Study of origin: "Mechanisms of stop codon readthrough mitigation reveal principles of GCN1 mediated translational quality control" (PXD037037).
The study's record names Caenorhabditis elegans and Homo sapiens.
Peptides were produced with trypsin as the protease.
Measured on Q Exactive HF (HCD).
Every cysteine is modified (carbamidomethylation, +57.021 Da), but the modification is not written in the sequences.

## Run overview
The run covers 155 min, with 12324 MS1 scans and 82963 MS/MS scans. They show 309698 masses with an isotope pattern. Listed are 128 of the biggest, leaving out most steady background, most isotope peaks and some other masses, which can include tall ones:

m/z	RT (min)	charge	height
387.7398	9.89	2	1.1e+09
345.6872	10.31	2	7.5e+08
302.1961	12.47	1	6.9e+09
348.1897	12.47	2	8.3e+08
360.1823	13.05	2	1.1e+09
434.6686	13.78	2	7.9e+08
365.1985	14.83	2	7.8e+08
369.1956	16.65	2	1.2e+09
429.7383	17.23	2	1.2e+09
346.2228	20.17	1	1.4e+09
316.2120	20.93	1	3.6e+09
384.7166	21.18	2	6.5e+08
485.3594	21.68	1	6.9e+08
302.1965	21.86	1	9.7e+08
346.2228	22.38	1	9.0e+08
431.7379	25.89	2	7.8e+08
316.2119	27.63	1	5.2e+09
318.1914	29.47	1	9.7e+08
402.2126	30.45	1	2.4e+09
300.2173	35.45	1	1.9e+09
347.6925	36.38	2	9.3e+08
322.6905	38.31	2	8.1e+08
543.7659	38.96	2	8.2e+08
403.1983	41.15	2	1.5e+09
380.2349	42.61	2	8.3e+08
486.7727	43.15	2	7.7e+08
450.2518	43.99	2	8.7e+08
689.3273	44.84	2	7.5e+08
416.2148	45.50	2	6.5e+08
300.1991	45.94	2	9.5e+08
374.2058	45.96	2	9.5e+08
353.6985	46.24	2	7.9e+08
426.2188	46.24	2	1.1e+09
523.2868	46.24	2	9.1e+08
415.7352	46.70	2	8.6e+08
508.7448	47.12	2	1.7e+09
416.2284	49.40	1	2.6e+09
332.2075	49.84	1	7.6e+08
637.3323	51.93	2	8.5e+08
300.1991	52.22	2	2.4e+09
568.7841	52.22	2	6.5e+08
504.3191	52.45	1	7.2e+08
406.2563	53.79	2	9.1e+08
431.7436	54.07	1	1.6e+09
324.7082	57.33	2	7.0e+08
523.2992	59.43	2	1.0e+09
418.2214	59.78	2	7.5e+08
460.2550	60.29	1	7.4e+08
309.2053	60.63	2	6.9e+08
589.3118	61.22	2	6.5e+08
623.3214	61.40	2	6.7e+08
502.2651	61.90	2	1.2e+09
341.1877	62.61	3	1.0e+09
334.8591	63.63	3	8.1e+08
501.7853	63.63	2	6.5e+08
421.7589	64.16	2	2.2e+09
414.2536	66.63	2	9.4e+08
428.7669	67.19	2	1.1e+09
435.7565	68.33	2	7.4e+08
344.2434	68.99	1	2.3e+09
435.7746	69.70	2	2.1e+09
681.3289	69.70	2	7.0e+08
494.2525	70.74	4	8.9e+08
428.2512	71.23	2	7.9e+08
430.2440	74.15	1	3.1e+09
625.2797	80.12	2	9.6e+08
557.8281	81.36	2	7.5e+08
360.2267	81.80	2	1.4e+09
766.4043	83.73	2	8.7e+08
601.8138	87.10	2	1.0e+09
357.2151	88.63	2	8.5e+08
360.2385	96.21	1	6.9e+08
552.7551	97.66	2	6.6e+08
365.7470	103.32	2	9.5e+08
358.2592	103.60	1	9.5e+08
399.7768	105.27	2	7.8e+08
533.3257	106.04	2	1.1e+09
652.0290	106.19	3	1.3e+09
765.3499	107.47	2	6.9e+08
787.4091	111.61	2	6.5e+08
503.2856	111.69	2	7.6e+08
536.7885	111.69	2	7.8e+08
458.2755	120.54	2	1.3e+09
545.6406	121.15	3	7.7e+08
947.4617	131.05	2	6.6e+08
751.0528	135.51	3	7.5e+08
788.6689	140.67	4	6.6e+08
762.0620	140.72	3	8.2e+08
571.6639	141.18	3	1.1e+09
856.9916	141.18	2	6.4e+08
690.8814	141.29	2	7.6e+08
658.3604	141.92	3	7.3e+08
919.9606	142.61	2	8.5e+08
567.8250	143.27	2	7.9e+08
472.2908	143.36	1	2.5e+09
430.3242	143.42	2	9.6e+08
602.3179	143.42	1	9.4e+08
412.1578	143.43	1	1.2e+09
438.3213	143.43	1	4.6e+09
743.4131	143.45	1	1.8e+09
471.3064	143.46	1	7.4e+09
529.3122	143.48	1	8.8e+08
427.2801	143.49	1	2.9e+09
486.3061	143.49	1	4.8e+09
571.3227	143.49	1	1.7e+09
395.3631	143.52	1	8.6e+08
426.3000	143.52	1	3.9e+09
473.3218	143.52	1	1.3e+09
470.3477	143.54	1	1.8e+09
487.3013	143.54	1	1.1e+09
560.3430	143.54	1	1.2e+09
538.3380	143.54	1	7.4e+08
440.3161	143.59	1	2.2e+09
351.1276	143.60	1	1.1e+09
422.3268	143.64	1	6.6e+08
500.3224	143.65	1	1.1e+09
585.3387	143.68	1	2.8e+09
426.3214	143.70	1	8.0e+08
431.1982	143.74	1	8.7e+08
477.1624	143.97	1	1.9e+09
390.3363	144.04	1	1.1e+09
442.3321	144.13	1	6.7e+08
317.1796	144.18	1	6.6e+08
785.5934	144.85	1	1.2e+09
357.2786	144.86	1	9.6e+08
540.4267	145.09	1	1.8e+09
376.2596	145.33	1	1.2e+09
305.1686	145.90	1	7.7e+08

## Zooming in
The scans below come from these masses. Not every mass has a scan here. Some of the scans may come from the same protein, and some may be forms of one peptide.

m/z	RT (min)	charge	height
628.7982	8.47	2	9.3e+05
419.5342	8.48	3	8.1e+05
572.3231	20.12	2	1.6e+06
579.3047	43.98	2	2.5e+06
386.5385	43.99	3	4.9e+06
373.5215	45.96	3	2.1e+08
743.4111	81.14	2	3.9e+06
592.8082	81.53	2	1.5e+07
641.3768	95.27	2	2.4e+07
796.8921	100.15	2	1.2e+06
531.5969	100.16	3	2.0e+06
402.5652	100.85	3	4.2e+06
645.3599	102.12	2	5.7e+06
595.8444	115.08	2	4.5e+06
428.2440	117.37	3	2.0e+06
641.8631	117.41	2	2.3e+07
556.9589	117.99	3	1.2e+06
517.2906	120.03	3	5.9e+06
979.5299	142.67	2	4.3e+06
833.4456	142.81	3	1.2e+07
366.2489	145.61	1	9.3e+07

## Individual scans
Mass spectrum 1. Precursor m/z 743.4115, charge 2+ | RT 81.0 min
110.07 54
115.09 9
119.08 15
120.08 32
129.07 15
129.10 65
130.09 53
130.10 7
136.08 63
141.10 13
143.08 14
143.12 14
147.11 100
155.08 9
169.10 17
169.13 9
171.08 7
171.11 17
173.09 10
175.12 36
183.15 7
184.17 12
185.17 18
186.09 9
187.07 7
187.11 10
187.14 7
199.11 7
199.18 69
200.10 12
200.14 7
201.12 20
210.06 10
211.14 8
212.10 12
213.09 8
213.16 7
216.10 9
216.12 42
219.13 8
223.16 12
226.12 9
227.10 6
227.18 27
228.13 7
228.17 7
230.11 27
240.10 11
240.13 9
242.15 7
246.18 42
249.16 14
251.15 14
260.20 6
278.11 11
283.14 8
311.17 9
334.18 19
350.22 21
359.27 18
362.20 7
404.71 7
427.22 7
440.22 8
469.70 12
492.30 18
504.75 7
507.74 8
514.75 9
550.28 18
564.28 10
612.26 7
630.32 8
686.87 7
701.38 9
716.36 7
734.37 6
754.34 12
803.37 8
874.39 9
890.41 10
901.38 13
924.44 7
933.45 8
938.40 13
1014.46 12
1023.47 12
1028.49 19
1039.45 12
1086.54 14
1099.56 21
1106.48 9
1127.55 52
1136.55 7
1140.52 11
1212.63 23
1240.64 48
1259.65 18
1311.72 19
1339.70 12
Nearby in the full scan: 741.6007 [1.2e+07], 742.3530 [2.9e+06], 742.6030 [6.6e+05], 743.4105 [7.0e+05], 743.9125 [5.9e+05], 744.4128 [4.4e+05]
Putative peptide: no peptide assigned

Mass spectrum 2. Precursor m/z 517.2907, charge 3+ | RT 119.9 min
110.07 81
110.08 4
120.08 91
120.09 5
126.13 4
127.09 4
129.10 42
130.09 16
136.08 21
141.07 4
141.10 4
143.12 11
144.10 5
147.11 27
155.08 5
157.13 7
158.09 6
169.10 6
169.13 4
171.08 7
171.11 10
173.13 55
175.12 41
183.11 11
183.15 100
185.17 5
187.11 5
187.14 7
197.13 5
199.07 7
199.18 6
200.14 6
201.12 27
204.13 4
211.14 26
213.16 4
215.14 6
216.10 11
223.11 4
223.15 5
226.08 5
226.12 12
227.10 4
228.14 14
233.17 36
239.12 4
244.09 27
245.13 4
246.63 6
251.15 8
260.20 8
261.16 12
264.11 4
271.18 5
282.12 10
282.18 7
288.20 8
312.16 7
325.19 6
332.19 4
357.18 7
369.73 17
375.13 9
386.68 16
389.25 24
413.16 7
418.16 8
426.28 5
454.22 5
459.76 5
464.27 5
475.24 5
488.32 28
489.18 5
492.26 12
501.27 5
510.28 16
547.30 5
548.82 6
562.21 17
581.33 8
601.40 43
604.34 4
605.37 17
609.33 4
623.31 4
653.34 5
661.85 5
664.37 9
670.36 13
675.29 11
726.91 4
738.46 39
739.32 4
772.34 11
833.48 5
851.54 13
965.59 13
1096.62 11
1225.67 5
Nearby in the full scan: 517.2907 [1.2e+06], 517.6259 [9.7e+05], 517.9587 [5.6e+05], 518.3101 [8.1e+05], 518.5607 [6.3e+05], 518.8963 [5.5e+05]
Putative peptide: PLNEMNLHLVTIR (secure)
Peak assignments:
| m/z | ion |
|---|---|
| 110.07 | imm. H |
| 158.09 | y1-NH3 |
| 175.12 | y1 |
| 183.15 | a2 |
| 211.14 | b2 |
| 271.18 | y2-NH3 |
| 288.20 | y2 |
| 325.19 | b3 |
| 357.18 | LNE internal |
| 369.73 | y6²⁺ |
| 375.13 | NEM internal |
| 389.25 | y3 |
| 426.28 | y7²⁺ |
| 454.22 | b4 |
| 475.24 | b8²⁺ |
| 488.32 | y4 |
| 489.18 | NEMN internal |
| 548.82 | y9²⁺ |
| 601.40 | y5 |
| 604.34 | y10-H2O²⁺ |
| 661.85 | y11-NH3²⁺ |
| 670.36 | y11²⁺ |
| 726.91 | y12²⁺ |
| 738.46 | y6 |
| 851.54 | y7 |
| 965.59 | y8 |
| 1096.62 | y9 |
| 1225.67 | y10 |

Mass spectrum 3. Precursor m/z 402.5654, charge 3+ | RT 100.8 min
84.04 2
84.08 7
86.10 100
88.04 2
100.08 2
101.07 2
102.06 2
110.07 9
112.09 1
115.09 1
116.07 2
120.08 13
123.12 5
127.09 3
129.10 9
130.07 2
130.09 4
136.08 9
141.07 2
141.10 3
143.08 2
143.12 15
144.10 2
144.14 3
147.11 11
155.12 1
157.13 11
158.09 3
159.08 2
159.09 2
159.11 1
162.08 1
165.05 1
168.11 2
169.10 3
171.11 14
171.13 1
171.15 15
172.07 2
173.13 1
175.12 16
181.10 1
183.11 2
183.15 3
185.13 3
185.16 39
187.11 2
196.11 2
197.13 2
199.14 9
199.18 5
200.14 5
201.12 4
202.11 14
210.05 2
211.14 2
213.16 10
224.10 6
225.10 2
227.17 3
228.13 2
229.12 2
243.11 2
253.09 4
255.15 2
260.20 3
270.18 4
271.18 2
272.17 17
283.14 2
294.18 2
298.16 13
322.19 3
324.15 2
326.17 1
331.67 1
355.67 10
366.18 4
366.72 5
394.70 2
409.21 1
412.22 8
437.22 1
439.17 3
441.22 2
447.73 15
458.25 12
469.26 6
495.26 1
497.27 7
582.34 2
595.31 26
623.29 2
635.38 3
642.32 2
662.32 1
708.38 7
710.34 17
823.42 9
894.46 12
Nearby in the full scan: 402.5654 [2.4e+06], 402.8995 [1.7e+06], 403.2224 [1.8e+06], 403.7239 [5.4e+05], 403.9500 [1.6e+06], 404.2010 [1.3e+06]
Putative peptide: IVVAIDHWPR (secure)
Peak assignments:
| m/z | ion |
|---|---|
| 86.10 | imm. L/I |
| 88.04 | imm. D |
| 110.07 | imm. H |
| 112.09 | imm. R-NH3 |
| 143.12 | VA-CO internal |
| 157.13 | AI-CO internal |
| 158.09 | y1-NH3 |
| 159.09 | imm. W |
| 171.11 | VA internal |
| 171.15 | VV-CO internal |
| 175.12 | y1 |
| 185.13 | AI internal |
| 185.16 | a2 |
| 199.14 | VV internal |
| 201.12 | ID-CO internal |
| 213.16 | b2 |
| 225.10 | DH-CO internal |
| 229.12 | ID internal |
| 253.09 | DH internal |
| 255.15 | y2-NH3 |
| 270.18 | VVA internal |
| 272.17 | y2 |
| 298.16 | y4²⁺ |
| 324.15 | HW internal |
| 355.67 | y5²⁺ |
| 366.18 | IDH internal |
| 412.22 | y6²⁺ |
| 439.17 | DHW internal |
| 441.22 | y3-NH3 |
| 447.73 | y7²⁺ |
| 458.25 | y3 |
| 497.27 | y8²⁺ |
| 595.31 | y4 |
| 710.34 | y5 |
| 823.42 | y6 |
| 894.46 | y7 |

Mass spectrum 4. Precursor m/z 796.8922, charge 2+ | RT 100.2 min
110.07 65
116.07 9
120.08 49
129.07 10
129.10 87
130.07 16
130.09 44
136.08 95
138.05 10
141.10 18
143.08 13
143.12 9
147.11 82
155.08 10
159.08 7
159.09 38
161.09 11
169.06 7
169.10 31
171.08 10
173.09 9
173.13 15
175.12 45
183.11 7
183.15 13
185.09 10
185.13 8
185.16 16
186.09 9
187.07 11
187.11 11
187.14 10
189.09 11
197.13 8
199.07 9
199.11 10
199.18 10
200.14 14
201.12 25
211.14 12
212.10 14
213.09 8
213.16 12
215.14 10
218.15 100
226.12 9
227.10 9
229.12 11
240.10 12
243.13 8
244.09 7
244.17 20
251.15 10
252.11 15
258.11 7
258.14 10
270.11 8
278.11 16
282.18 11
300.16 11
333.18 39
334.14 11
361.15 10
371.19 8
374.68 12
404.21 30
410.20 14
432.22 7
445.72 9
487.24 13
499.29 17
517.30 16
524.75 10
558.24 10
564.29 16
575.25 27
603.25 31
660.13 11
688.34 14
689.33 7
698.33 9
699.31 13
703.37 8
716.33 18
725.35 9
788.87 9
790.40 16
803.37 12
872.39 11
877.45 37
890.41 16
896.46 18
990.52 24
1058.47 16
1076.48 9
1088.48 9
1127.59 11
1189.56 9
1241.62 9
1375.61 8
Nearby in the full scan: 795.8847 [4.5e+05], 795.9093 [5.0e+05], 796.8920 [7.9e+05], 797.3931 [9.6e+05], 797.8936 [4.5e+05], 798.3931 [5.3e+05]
Putative peptide: STYNHLSSWLADAK (secure)
Peak assignments:
| m/z | ion |
|---|---|
| 110.07 | imm. H |
| 129.10 | y1-H2O |
| 130.09 | y1-NH3 |
| 136.08 | imm. Y |
| 147.11 | y1 |
| 159.08 | AD-CO internal |
| 159.09 | imm. W |
| 161.09 | a2 |
| 171.08 | b2-H2O |
| 185.13 | LA internal |
| 187.07 | AD internal |
| 189.09 | b2 |
| 200.14 | y2-H2O |
| 201.12 | y2-NH3 |
| 218.15 | y2 |
| 251.15 | HL internal |
| 252.11 | NH internal |
| 258.11 | ADA internal |
| 278.11 | YN internal |
| 333.18 | y3 |
| 334.14 | b3-H2O |
| 361.15 | SSW internal |
| 371.19 | LADA internal |
| 404.21 | y4 |
| 499.29 | y5-H2O |
| 517.30 | y5 |
| 564.29 | y10²⁺ |
| 575.25 | a5 |
| 603.25 | b5 |
| 688.34 | a6 |
| 698.33 | b6-H2O |
| 699.31 | b6-NH3 |
| 703.37 | y6 |
| 716.33 | b6 |
| 790.40 | y7 |
| 803.37 | b7 |
| 872.39 | b8-H2O |
| 877.45 | y8 |
| 890.41 | b8 |
| 990.52 | y9 |
| 1058.47 | b9-H2O |
| 1076.48 | b9 |
| 1127.59 | y10 |
| 1189.56 | b10 |
| 1241.62 | y11 |
| 1375.61 | b12 |

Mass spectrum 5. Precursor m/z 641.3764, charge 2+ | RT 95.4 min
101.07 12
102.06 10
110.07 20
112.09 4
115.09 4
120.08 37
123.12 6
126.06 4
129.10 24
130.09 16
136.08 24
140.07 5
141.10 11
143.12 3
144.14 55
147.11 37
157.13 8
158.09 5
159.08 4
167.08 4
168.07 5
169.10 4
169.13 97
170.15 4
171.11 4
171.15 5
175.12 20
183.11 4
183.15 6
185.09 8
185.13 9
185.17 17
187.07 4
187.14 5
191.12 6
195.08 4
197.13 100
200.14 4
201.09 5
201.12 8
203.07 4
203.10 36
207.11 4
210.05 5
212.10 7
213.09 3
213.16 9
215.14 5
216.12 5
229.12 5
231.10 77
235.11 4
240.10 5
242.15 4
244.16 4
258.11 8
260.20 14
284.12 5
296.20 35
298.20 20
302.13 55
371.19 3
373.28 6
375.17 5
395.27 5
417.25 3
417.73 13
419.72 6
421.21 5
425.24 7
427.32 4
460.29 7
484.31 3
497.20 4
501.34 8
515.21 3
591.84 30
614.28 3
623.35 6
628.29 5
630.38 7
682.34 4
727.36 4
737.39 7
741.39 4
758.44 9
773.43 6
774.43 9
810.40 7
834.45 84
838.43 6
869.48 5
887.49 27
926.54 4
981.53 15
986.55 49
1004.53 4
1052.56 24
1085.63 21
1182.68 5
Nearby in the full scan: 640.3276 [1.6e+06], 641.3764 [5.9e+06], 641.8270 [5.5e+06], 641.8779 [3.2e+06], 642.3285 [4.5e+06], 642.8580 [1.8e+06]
Putative peptide: VPVVEQEQLLK (secure)
Peak assignments:
| m/z | ion |
|---|---|
| 101.07 | imm. Q |
| 102.06 | imm. E |
| 129.10 | y1-H2O |
| 130.09 | y1-NH3 |
| 147.11 | y1 |
| 169.13 | a2 |
| 197.13 | b2 |
| 260.20 | y2 |
| 296.20 | b3 |
| 371.19 | EQL internal |
| 373.28 | y3 |
| 395.27 | b4 |
| 425.24 | PVVE internal |
| 484.31 | y4-NH3 |
| 501.34 | y4 |
| 515.21 | EQEQ internal |
| 591.84 | y10²⁺ |
| 630.38 | y5 |
| 682.34 | PVVEQE internal |
| 758.44 | y6 |
| 869.48 | y7-H2O |
| 887.49 | y7 |
| 986.55 | y8 |
| 1004.53 | b9-H2O |
| 1085.63 | y9 |
| 1182.68 | y10 |
Likely also present: TEAFPNYALTR/2 at m/z 641.83, with y1 175.12, b2 231.10, b3 302.13, y4 460.29, y5 623.35, y6 737.39, y7 834.45, y9 1052.56

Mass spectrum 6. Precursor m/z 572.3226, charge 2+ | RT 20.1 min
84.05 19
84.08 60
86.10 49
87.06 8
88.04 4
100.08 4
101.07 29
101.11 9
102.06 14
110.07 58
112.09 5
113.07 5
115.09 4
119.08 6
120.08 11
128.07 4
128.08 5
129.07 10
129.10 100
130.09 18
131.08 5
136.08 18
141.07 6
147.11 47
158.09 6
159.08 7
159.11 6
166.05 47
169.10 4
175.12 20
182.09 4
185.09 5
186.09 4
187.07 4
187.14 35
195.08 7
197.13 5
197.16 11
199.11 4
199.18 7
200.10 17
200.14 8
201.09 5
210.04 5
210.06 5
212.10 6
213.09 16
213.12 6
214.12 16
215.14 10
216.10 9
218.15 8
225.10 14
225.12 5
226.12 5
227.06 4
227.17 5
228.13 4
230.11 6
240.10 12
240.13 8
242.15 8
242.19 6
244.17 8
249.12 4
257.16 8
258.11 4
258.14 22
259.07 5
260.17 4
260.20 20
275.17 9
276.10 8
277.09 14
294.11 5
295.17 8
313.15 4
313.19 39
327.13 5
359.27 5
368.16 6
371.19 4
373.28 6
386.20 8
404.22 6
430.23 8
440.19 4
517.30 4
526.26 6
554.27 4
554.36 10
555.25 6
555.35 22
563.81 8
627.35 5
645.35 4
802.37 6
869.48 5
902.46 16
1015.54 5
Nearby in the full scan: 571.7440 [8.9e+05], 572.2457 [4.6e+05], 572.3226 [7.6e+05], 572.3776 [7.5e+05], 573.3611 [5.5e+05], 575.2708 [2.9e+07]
Putative peptide: KIEQQIEQK (secure)
Peak assignments:
| m/z | ion |
|---|---|
| 84.05 | imm. E-H2O |
| 84.08 | imm. K-NH3 |
| 86.10 | imm. L/I |
| 101.07 | imm. Q |
| 101.11 | a1 |
| 102.06 | imm. E |
| 129.10 | y1-H2O |
| 130.09 | y1-NH3 |
| 147.11 | y1 |
| 242.19 | b2 |
| 257.16 | y2-H2O |
| 258.14 | y2-NH3 |
| 275.17 | y2 |
| 386.20 | y3-H2O |
| 404.22 | y3 |
| 517.30 | y4 |
| 563.81 | precursor-NH3²⁺ |
| 627.35 | b5 |
| 645.35 | y5 |
| 869.48 | b7 |
| 902.46 | y7 |
| 1015.54 | y8 |

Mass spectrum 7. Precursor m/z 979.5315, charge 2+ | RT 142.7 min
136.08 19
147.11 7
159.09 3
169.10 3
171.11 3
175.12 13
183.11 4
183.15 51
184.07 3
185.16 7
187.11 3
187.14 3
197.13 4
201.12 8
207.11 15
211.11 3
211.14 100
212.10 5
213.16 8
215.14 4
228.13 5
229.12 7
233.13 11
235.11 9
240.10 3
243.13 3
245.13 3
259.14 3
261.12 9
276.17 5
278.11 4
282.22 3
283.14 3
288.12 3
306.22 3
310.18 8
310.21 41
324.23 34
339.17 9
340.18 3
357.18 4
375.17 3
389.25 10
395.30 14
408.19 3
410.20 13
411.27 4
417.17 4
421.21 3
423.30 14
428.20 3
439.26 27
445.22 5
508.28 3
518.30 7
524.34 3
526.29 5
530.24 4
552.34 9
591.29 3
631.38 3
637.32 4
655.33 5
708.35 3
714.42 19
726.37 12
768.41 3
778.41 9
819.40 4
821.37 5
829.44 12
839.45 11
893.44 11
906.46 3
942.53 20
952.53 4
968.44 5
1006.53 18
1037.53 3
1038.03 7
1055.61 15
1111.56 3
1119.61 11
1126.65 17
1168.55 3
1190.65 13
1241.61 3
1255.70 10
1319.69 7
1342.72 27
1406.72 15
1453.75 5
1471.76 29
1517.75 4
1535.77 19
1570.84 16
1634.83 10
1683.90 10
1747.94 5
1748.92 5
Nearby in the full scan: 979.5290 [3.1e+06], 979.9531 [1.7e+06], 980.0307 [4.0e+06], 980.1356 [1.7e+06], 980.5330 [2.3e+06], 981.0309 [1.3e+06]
Putative peptide: IPLVESEAIIDM(+15.99)IELTR (secure)
Peak assignments:
| m/z | ion |
|---|---|
| 175.12 | y1 |
| 183.15 | a2 |
| 185.16 | LV-CO internal |
| 187.14 | LT-CO internal |
| 197.13 | LT-H2O internal |
| 201.12 | VE-CO internal |
| 211.11 | VE-H2O internal |
| 211.14 | b2 |
| 213.16 | LV internal |
| 215.14 | LT internal |
| 229.12 | VE internal |
| 243.13 | IE internal |
| 259.14 | y2-NH3 |
| 276.17 | y2 |
| 288.12 | SEA internal |
| 306.22 | b3-H2O |
| 310.21 | PLV internal |
| 324.23 | b3 |
| 389.25 | y3 |
| 395.30 | a4 |
| 423.30 | b4 |
| 439.26 | PLVE internal |
| 518.30 | y4 |
| 524.34 | a5 |
| 526.29 | PLVES internal |
| 552.34 | b5 |
| 631.38 | y5 |
| 655.33 | PLVESE internal |
| 714.42 | y6-CH4SO |
| 768.41 | b7 |
| 778.41 | y6 |
| 829.44 | y7-CH4SO |
| 839.45 | b8 |
| 893.44 | y7 |
| 942.53 | y8-CH4SO |
| 952.53 | b9 |
| 1006.53 | y8 |
| 1055.61 | y9-CH4SO |
| 1119.61 | y9 |
| 1126.65 | y10-CH4SO |
| 1190.65 | y10 |
| 1255.70 | y11-CH4SO |
| 1319.69 | y11 |
| 1342.72 | y12-CH4SO |
| 1406.72 | y12 |
| 1471.76 | y13-CH4SO |
| 1517.75 | y13-H2O |
| 1535.77 | y13 |
| 1570.84 | y14-CH4SO |
| 1634.83 | y14 |

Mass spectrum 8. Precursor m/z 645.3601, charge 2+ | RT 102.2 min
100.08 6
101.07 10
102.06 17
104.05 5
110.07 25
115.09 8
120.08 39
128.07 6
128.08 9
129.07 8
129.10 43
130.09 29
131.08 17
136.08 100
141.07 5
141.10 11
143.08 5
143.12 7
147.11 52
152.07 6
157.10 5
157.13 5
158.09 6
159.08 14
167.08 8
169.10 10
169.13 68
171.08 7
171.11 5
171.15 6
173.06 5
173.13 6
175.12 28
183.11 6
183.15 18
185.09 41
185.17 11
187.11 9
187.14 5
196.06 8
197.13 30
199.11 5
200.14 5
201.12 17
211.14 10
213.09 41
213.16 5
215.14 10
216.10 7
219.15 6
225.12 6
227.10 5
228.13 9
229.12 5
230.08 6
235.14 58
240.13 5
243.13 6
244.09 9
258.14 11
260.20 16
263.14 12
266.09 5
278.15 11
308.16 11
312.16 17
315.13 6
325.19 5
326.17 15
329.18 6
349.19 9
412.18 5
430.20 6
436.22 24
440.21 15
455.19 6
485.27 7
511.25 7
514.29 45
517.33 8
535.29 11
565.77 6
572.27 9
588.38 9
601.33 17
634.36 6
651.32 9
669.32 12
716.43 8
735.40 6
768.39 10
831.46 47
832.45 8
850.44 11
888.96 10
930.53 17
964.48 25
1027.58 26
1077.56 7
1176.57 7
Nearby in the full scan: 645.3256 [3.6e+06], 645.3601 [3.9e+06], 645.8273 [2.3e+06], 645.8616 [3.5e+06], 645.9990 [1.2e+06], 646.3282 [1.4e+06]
Putative peptide: VYPVDQASAVLK (secure)
Peak assignments:
| m/z | ion |
|---|---|
| 101.07 | imm. Q |
| 129.10 | y1-H2O |
| 130.09 | y1-NH3 |
| 136.08 | imm. Y |
| 147.11 | y1 |
| 235.14 | a2 |
| 240.13 | SAV-H2O internal |
| 258.14 | SAV internal |
| 260.20 | y2 |
| 263.14 | b2 |
| 312.16 | PVD internal |
| 315.13 | DQA internal |
| 329.18 | ASAV internal |
| 511.25 | PVDQA internal |
| 514.29 | y10²⁺ |
| 517.33 | y5 |
| 588.38 | y6 |
| 716.43 | y7 |
| 831.46 | y8 |
| 930.53 | y9 |
| 1027.58 | y10 |
Likely also present: DPLNDTVVSAMK/2 at m/z 645.33, with b2 213.09, y2 278.15, b3 326.17, y3 349.19, y4 436.22, y5 535.29, y6 634.36, y8 850.44, y9 964.48, y10 1077.56

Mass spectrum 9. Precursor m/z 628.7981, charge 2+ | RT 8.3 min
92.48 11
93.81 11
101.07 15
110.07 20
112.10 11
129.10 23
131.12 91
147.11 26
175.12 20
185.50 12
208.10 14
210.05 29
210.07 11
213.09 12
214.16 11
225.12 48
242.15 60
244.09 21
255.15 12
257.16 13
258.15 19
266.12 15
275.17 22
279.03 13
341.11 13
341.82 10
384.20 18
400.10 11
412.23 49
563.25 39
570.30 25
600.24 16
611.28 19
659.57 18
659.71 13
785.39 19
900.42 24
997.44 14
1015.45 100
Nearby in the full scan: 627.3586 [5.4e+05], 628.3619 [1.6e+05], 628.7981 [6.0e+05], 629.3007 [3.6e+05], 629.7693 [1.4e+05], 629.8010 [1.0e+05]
Putative peptide: LQDDSQSAHQK (secure)
Peak assignments:
| m/z | ion |
|---|---|
| 101.07 | imm. Q |
| 110.07 | imm. H |
| 129.10 | y1-H2O |
| 147.11 | y1 |
| 214.16 | a2 |
| 225.12 | b2-NH3 |
| 242.15 | b2 |
| 244.09 | QD internal |
| 257.16 | y2-H2O |
| 258.15 | y2-NH3 |
| 266.12 | HQ internal |
| 275.17 | y2 |
| 412.23 | y3 |
| 563.25 | y10-H2O²⁺ |
| 570.30 | y5 |
| 785.39 | y7 |
| 900.42 | y8 |
| 997.44 | y9-H2O |
| 1015.45 | y9 |

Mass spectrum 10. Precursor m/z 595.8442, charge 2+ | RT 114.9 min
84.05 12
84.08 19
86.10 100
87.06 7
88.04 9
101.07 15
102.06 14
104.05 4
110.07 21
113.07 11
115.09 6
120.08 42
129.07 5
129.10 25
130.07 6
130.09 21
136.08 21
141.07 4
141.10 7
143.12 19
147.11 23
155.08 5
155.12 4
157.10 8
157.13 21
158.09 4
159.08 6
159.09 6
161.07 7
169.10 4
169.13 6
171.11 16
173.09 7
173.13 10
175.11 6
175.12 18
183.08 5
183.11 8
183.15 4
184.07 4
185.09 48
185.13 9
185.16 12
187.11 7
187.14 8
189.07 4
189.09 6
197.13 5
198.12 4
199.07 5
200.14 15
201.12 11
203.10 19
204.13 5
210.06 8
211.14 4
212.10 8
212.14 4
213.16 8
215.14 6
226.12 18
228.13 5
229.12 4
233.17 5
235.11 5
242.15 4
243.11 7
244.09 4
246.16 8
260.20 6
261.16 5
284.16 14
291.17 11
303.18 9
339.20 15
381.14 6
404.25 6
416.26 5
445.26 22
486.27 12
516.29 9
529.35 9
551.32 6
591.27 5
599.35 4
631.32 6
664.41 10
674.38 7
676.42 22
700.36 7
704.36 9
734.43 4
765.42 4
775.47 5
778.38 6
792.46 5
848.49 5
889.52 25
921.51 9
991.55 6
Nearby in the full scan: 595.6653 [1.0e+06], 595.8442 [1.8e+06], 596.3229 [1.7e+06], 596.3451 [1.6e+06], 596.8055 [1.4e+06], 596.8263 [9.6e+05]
Putative peptide: TTVPQLFISGK (secure)
Peak assignments:
| m/z | ion |
|---|---|
| 84.05 | imm. Q-NH3 |
| 84.08 | imm. K-NH3 |
| 86.10 | imm. L/I |
| 101.07 | imm. Q |
| 120.08 | imm. F |
| 129.10 | y1-H2O |
| 130.09 | y1-NH3 |
| 147.11 | y1 |
| 175.11 | a2 |
| 185.09 | b2-H2O |
| 187.11 | y2-NH3 |
| 203.10 | b2 |
| 204.13 | y2 |
| 284.16 | b3-H2O |
| 291.17 | y3 |
| 339.20 | PQL internal |
| 404.25 | y4 |
| 445.26 | y8²⁺ |
| 486.27 | PQLF internal |
| 551.32 | y5 |
| 664.41 | y6 |
| 792.46 | y7 |
| 889.52 | y8 |

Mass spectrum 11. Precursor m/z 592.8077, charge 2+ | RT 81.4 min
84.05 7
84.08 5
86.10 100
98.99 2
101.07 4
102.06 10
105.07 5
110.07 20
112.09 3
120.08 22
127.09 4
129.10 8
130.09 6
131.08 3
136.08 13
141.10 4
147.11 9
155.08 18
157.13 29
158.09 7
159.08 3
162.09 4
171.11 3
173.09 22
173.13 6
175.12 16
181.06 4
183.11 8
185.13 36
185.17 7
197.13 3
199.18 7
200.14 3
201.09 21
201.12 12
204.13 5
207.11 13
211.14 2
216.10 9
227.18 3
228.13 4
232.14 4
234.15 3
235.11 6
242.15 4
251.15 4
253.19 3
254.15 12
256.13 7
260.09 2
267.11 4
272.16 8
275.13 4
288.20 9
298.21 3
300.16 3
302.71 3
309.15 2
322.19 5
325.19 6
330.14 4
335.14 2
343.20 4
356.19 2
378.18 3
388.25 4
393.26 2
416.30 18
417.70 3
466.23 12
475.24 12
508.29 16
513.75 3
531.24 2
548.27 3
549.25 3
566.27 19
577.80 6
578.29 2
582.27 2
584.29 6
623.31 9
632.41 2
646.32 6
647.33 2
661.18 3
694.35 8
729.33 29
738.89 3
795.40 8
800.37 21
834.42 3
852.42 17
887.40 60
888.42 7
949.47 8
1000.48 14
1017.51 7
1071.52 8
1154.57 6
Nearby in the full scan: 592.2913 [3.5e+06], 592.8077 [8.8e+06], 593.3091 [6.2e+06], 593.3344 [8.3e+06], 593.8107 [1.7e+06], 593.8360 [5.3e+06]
Putative peptide: LAISAYGNYGR (secure)
Peak assignments:
| m/z | ion |
|---|---|
| 86.10 | imm. L/I |
| 112.09 | imm. R-NH3 |
| 131.08 | SA-CO internal |
| 136.08 | imm. Y |
| 157.13 | a2 |
| 158.09 | y1-NH3 |
| 159.08 | SA internal |
| 173.13 | IS-CO internal |
| 175.12 | y1 |
| 183.11 | IS-H2O internal |
| 185.13 | b2 |
| 201.12 | IS internal |
| 207.11 | AY-CO internal |
| 232.14 | y2 |
| 235.11 | AY internal |
| 254.15 | AIS-H2O internal |
| 272.16 | AIS internal |
| 275.13 | y5-NH3²⁺ |
| 298.21 | b3 |
| 335.14 | YGN internal |
| 343.20 | AISA internal |
| 378.18 | y3-NH3 |
| 549.25 | y5-NH3 |
| 566.27 | y5 |
| 584.29 | precursor-NH3²⁺ |
| 729.33 | y6 |
| 800.37 | y7 |
| 887.40 | y8 |
| 1000.48 | y9 |
| 1071.52 | y10 |

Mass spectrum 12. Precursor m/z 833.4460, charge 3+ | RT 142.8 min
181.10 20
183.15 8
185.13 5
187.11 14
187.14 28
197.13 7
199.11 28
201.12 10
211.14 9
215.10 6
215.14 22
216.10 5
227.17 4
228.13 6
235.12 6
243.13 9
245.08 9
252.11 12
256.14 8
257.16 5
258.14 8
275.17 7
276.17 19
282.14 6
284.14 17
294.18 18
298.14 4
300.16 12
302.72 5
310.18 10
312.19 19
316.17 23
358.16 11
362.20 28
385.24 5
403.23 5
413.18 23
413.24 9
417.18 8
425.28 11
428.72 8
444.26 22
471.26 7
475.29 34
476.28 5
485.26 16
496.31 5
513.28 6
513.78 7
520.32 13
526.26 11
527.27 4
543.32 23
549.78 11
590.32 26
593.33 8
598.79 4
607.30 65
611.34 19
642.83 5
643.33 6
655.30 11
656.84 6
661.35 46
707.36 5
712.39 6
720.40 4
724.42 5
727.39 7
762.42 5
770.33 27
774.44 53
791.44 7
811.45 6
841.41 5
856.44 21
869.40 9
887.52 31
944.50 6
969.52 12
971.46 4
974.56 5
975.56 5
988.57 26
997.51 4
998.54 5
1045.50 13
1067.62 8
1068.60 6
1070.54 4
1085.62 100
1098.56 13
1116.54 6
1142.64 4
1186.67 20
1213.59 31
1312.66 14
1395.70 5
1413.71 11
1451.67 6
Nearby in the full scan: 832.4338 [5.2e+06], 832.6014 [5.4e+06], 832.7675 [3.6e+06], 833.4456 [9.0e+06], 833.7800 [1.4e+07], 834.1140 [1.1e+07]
Putative peptide: PAFKPWELEDVTPTILADLSQK (secure)
Peak assignments:
| m/z | ion |
|---|---|
| 181.10 | TP-H2O internal |
| 185.13 | LA internal |
| 187.11 | DV-CO internal |
| 187.14 | TI-CO internal |
| 197.13 | TI-H2O internal |
| 199.11 | TP internal |
| 201.12 | VT internal |
| 215.10 | DV internal |
| 215.14 | TI internal |
| 216.10 | SQ internal |
| 227.17 | IL internal |
| 243.13 | EL internal |
| 245.08 | ED internal |
| 256.14 | PW-CO internal |
| 257.16 | y2-H2O |
| 258.14 | y2-NH3 |
| 275.17 | y2 |
| 276.17 | FK internal |
| 282.14 | TPT-H2O internal |
| 284.14 | PW internal |
| 294.18 | PTI-H2O internal |
| 300.16 | TPT internal |
| 312.19 | PTI internal |
| 316.17 | b3 |
| 358.16 | LED internal |
| 362.20 | y3 |
| 413.18 | PWE internal |
| 413.24 | TPTI internal |
| 425.28 | PTIL internal |
| 428.72 | b7²⁺ |
| 444.26 | b4 |
| 475.29 | y4 |
| 485.26 | b8²⁺ |
| 496.31 | PTILA internal |
| 543.32 | y10²⁺ |
| 549.78 | b9²⁺ |
| 590.32 | y5 |
| 598.79 | b10-NH3²⁺ |
| 607.30 | b10²⁺ |
| 611.34 | PTILAD internal |
| 656.84 | b11²⁺ |
| 661.35 | y6 |
| 707.36 | b12²⁺ |
| 727.39 | b6 |
| 770.33 | PWELED internal |
| 774.44 | y7 |
| 856.44 | b7 |
| 887.52 | y8 |
| 969.52 | b8 |
| 988.57 | y9 |
| 1067.62 | y10-H2O |
| 1068.60 | y10-NH3 |
| 1085.62 | y10 |
| 1098.56 | b9 |
| 1186.67 | y11 |
| 1213.59 | b10 |
| 1312.66 | b11 |
| 1395.70 | b12-H2O |
| 1413.71 | b12 |

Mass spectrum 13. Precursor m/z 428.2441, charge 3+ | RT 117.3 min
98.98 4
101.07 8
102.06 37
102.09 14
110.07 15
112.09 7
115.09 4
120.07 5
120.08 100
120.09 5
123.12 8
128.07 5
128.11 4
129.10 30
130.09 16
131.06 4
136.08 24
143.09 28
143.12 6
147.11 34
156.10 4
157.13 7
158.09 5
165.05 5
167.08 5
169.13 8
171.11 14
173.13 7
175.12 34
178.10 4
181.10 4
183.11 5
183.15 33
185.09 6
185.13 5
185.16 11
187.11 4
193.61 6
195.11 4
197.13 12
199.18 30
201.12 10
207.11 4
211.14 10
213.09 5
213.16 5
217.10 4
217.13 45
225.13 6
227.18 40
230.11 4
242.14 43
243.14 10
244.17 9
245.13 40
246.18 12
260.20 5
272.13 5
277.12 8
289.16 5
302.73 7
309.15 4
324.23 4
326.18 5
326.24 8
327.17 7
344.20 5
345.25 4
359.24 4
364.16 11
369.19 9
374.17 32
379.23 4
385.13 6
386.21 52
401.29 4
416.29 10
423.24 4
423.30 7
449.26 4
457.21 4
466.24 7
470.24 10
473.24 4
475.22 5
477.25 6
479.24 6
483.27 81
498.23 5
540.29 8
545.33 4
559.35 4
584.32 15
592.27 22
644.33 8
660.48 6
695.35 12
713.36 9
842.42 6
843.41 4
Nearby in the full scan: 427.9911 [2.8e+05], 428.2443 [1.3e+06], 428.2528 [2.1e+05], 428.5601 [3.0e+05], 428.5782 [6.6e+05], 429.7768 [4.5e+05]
Putative peptide: ILVPFETPPNR (secure)
Peak assignments:
| m/z | ion |
|---|---|
| 102.06 | imm. E |
| 112.09 | imm. R-NH3 |
| 120.08 | imm. F |
| 158.09 | y1-NH3 |
| 175.12 | y1 |
| 193.61 | y3²⁺ |
| 199.18 | a2 |
| 227.18 | b2 |
| 242.14 | y4²⁺ |
| 272.13 | y2-NH3 |
| 289.16 | y2 |
| 309.15 | PPN internal |
| 326.24 | b3 |
| 344.20 | VPF internal |
| 369.19 | y3-NH3 |
| 374.17 | PFE internal |
| 386.21 | y3 |
| 423.30 | b4 |
| 466.24 | y4-NH3 |
| 470.24 | y8-H2O²⁺ |
| 473.24 | VPFE internal |
| 475.22 | PFET internal |
| 479.24 | y8²⁺ |
| 483.27 | y4 |
| 584.32 | y5 |
| 695.35 | y6-H2O |
| 713.36 | y6 |
| 842.42 | y7-H2O |

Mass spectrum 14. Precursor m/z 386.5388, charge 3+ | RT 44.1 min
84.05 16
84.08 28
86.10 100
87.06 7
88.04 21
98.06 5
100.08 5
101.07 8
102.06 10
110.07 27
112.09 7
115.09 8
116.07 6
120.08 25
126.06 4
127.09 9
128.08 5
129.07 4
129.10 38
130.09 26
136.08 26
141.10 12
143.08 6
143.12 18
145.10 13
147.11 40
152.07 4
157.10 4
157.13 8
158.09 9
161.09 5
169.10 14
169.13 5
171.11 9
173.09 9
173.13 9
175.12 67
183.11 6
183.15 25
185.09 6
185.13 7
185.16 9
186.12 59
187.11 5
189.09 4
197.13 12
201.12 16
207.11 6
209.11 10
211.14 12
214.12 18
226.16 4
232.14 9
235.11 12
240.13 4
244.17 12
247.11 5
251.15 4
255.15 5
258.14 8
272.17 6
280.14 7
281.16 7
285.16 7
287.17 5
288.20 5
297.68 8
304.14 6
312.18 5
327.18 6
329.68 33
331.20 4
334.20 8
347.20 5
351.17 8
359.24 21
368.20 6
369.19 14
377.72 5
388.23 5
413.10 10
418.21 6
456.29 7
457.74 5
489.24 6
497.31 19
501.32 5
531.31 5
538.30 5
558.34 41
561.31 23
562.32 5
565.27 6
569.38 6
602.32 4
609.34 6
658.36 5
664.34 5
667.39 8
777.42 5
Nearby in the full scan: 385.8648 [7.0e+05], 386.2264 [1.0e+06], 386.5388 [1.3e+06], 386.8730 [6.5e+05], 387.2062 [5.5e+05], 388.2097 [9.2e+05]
Putative peptide: TAAHLVSMAEK (secure)
Peak assignments:
| m/z | ion |
|---|---|
| 84.05 | imm. E-H2O |
| 84.08 | imm. K-NH3 |
| 86.10 | imm. L/I |
| 102.06 | imm. E |
| 110.07 | imm. H |
| 129.10 | y1-H2O |
| 130.09 | y1-NH3 |
| 145.10 | a2 |
| 147.11 | y1 |
| 173.09 | b2 |
| 258.14 | y2-H2O |
| 347.20 | y3 |
| 457.74 | y8²⁺ |
| 565.27 | y5 |
| 664.34 | y6 |
| 777.42 | y7 |

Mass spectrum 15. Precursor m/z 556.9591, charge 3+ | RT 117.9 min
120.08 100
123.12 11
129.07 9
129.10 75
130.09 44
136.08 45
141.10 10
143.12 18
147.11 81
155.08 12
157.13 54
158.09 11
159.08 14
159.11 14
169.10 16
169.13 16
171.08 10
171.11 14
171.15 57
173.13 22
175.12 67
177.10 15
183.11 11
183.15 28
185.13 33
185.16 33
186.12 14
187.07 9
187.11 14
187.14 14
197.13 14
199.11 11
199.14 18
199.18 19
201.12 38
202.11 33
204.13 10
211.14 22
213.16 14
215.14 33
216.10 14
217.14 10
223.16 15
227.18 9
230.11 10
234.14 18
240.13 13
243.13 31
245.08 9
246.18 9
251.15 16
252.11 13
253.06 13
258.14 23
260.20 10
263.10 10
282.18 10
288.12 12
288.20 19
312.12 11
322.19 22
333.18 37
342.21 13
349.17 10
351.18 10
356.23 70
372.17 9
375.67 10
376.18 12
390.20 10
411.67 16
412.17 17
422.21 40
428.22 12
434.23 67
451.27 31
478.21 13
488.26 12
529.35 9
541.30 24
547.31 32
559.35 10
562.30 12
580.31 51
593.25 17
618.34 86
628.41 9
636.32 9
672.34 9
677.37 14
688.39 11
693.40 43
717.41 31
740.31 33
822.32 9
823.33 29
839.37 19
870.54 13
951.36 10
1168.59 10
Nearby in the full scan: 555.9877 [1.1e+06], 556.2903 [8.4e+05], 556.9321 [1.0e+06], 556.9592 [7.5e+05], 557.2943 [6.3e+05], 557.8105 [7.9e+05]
Putative peptide: HNVAPVVLVFDEDSK (secure)
Peak assignments:
| m/z | ion |
|---|---|
| 120.08 | imm. F |
| 129.10 | y1-H2O |
| 130.09 | y1-NH3 |
| 147.11 | y1 |
| 234.14 | y2 |
| 252.11 | b2 |
| 288.12 | y5-H2O²⁺ |
| 349.17 | y3 |
| 351.18 | b3 |
| 422.21 | b4 |
| 478.21 | y4 |
| 593.25 | y5 |
| 618.34 | b6 |
| 717.41 | b7 |
| 740.31 | y6 |
| 839.37 | y7 |

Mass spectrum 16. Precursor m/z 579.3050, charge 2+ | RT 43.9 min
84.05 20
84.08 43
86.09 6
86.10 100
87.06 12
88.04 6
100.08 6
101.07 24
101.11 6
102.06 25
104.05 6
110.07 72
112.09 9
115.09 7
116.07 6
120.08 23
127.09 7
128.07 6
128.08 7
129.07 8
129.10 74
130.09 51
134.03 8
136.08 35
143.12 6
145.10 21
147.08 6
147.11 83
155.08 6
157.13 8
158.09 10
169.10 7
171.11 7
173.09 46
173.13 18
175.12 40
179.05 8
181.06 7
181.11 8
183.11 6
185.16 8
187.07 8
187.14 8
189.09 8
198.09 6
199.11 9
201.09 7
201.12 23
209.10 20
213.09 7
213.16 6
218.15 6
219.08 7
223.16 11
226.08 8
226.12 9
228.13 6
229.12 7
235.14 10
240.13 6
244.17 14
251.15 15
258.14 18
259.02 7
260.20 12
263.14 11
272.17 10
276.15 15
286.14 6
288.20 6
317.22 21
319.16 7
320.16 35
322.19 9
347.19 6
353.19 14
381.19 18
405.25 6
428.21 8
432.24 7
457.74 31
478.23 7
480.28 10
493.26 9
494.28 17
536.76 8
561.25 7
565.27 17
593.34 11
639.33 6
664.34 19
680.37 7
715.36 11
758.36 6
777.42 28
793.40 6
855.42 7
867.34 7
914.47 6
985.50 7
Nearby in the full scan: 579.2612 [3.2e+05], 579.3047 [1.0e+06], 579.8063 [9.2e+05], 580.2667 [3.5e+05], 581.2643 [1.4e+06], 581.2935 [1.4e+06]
The same neutral mass as scan 14, at another charge and at about the same time. Shared peaks include that scan's b2, y1, y3, y5, y6, y7 and y8²⁺.
Putative peptide: TAAHLVSMAEK (secure)
Peak assignments:
| m/z | ion |
|---|---|
| 84.05 | imm. E-H2O |
| 84.08 | imm. K-NH3 |
| 86.10 | imm. L/I |
| 101.11 | imm. K |
| 102.06 | imm. E |
| 104.05 | imm. M |
| 110.07 | imm. H |
| 129.10 | y1-H2O |
| 130.09 | y1-NH3 |
| 145.10 | a2 |
| 147.11 | y1 |
| 155.08 | b2-H2O |
| 173.09 | b2 |
| 181.11 | AH-CO internal |
| 185.16 | LV-CO internal |
| 201.09 | AE internal |
| 209.10 | AH internal |
| 213.16 | LV internal |
| 219.08 | SM internal |
| 223.16 | HL-CO internal |
| 226.12 | b3-H2O |
| 251.15 | HL internal |
| 258.14 | y2-H2O |
| 276.15 | y2 |
| 322.19 | AHL internal |
| 347.19 | y3 |
| 353.19 | a4 |
| 381.19 | b4 |
| 457.74 | y8²⁺ |
| 478.23 | y4 |
| 493.26 | y9²⁺ |
| 494.28 | b5 |
| 565.27 | y5 |
| 593.34 | b6 |
| 664.34 | y6 |
| 680.37 | b7 |
| 777.42 | y7 |
| 793.40 | b8-H2O |
| 914.47 | y8 |
| 985.50 | y9 |

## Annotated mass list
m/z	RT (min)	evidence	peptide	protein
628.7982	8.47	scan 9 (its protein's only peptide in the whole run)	LQDDSQSAHQK	pals-39 (rests on one peptide)
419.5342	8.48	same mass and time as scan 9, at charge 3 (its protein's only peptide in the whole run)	LQDDSQSAHQK	pals-39 (rests on one peptide)
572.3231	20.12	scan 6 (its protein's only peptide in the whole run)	KIEQQIEQK	nhx-5 (rests on one peptide)
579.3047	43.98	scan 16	TAAHLVSMAEK	Transmembrane protein 98 (O45665)
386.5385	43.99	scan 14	TAAHLVSMAEK	Transmembrane protein 98 (O45665)
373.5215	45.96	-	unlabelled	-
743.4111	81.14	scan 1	unlabelled	-
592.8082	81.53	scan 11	LAISAYGNYGR	ucr-2.3
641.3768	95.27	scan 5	VPVVEQEQLLK	Transmembrane protein 98 (O45665)
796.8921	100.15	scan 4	STYNHLSSWLADAK	rab-14
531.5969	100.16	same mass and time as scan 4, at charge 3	STYNHLSSWLADAK	rab-14
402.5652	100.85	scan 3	IVVAIDHWPR	dis-3
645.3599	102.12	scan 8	VYPVDQASAVLK	Enoyl reductase (ER) domain-containing protein (Q23624)
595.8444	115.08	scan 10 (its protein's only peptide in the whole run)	TTVPQLFISGK	F10D7.3 (rests on one peptide)
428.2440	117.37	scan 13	ILVPFETPPNR	Transmembrane protein 98 (O45665)
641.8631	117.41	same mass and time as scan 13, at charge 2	ILVPFETPPNR	Transmembrane protein 98 (O45665)
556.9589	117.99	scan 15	HNVAPVVLVFDEDSK	dis-3
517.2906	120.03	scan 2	PLNEMNLHLVTIR	Transmembrane protein 98 (O45665)
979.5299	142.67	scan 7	IPLVESEAIIDM(+15.99)IELTR	Transmembrane protein 98 (O45665)
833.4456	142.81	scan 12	PAFKPWELEDVTPTILADLSQK	ucr-2.3
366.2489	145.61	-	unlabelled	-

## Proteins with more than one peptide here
- Scans 2, 5, 7, 13, 14 and 16: 5 peptides of Transmembrane protein 98 (CELE_K10C3.4, O45665). These scans cover residues 39-49, 183-206 and 273-300 of its 370 residues.
- Scans 3 and 15: 2 peptides of Probable exosome complex exonuclease RRP44 (dis-3, Q17632). These scans cover residues 172-186 and 407-416 of its 961 residues.
- Scans 11 and 12: 2 peptides of Peptidase M16 N-terminal domain-containing protein (ucr-2.3, Q9TZ33). These scans cover residues 127-148 and 410-420 of its 427 residues.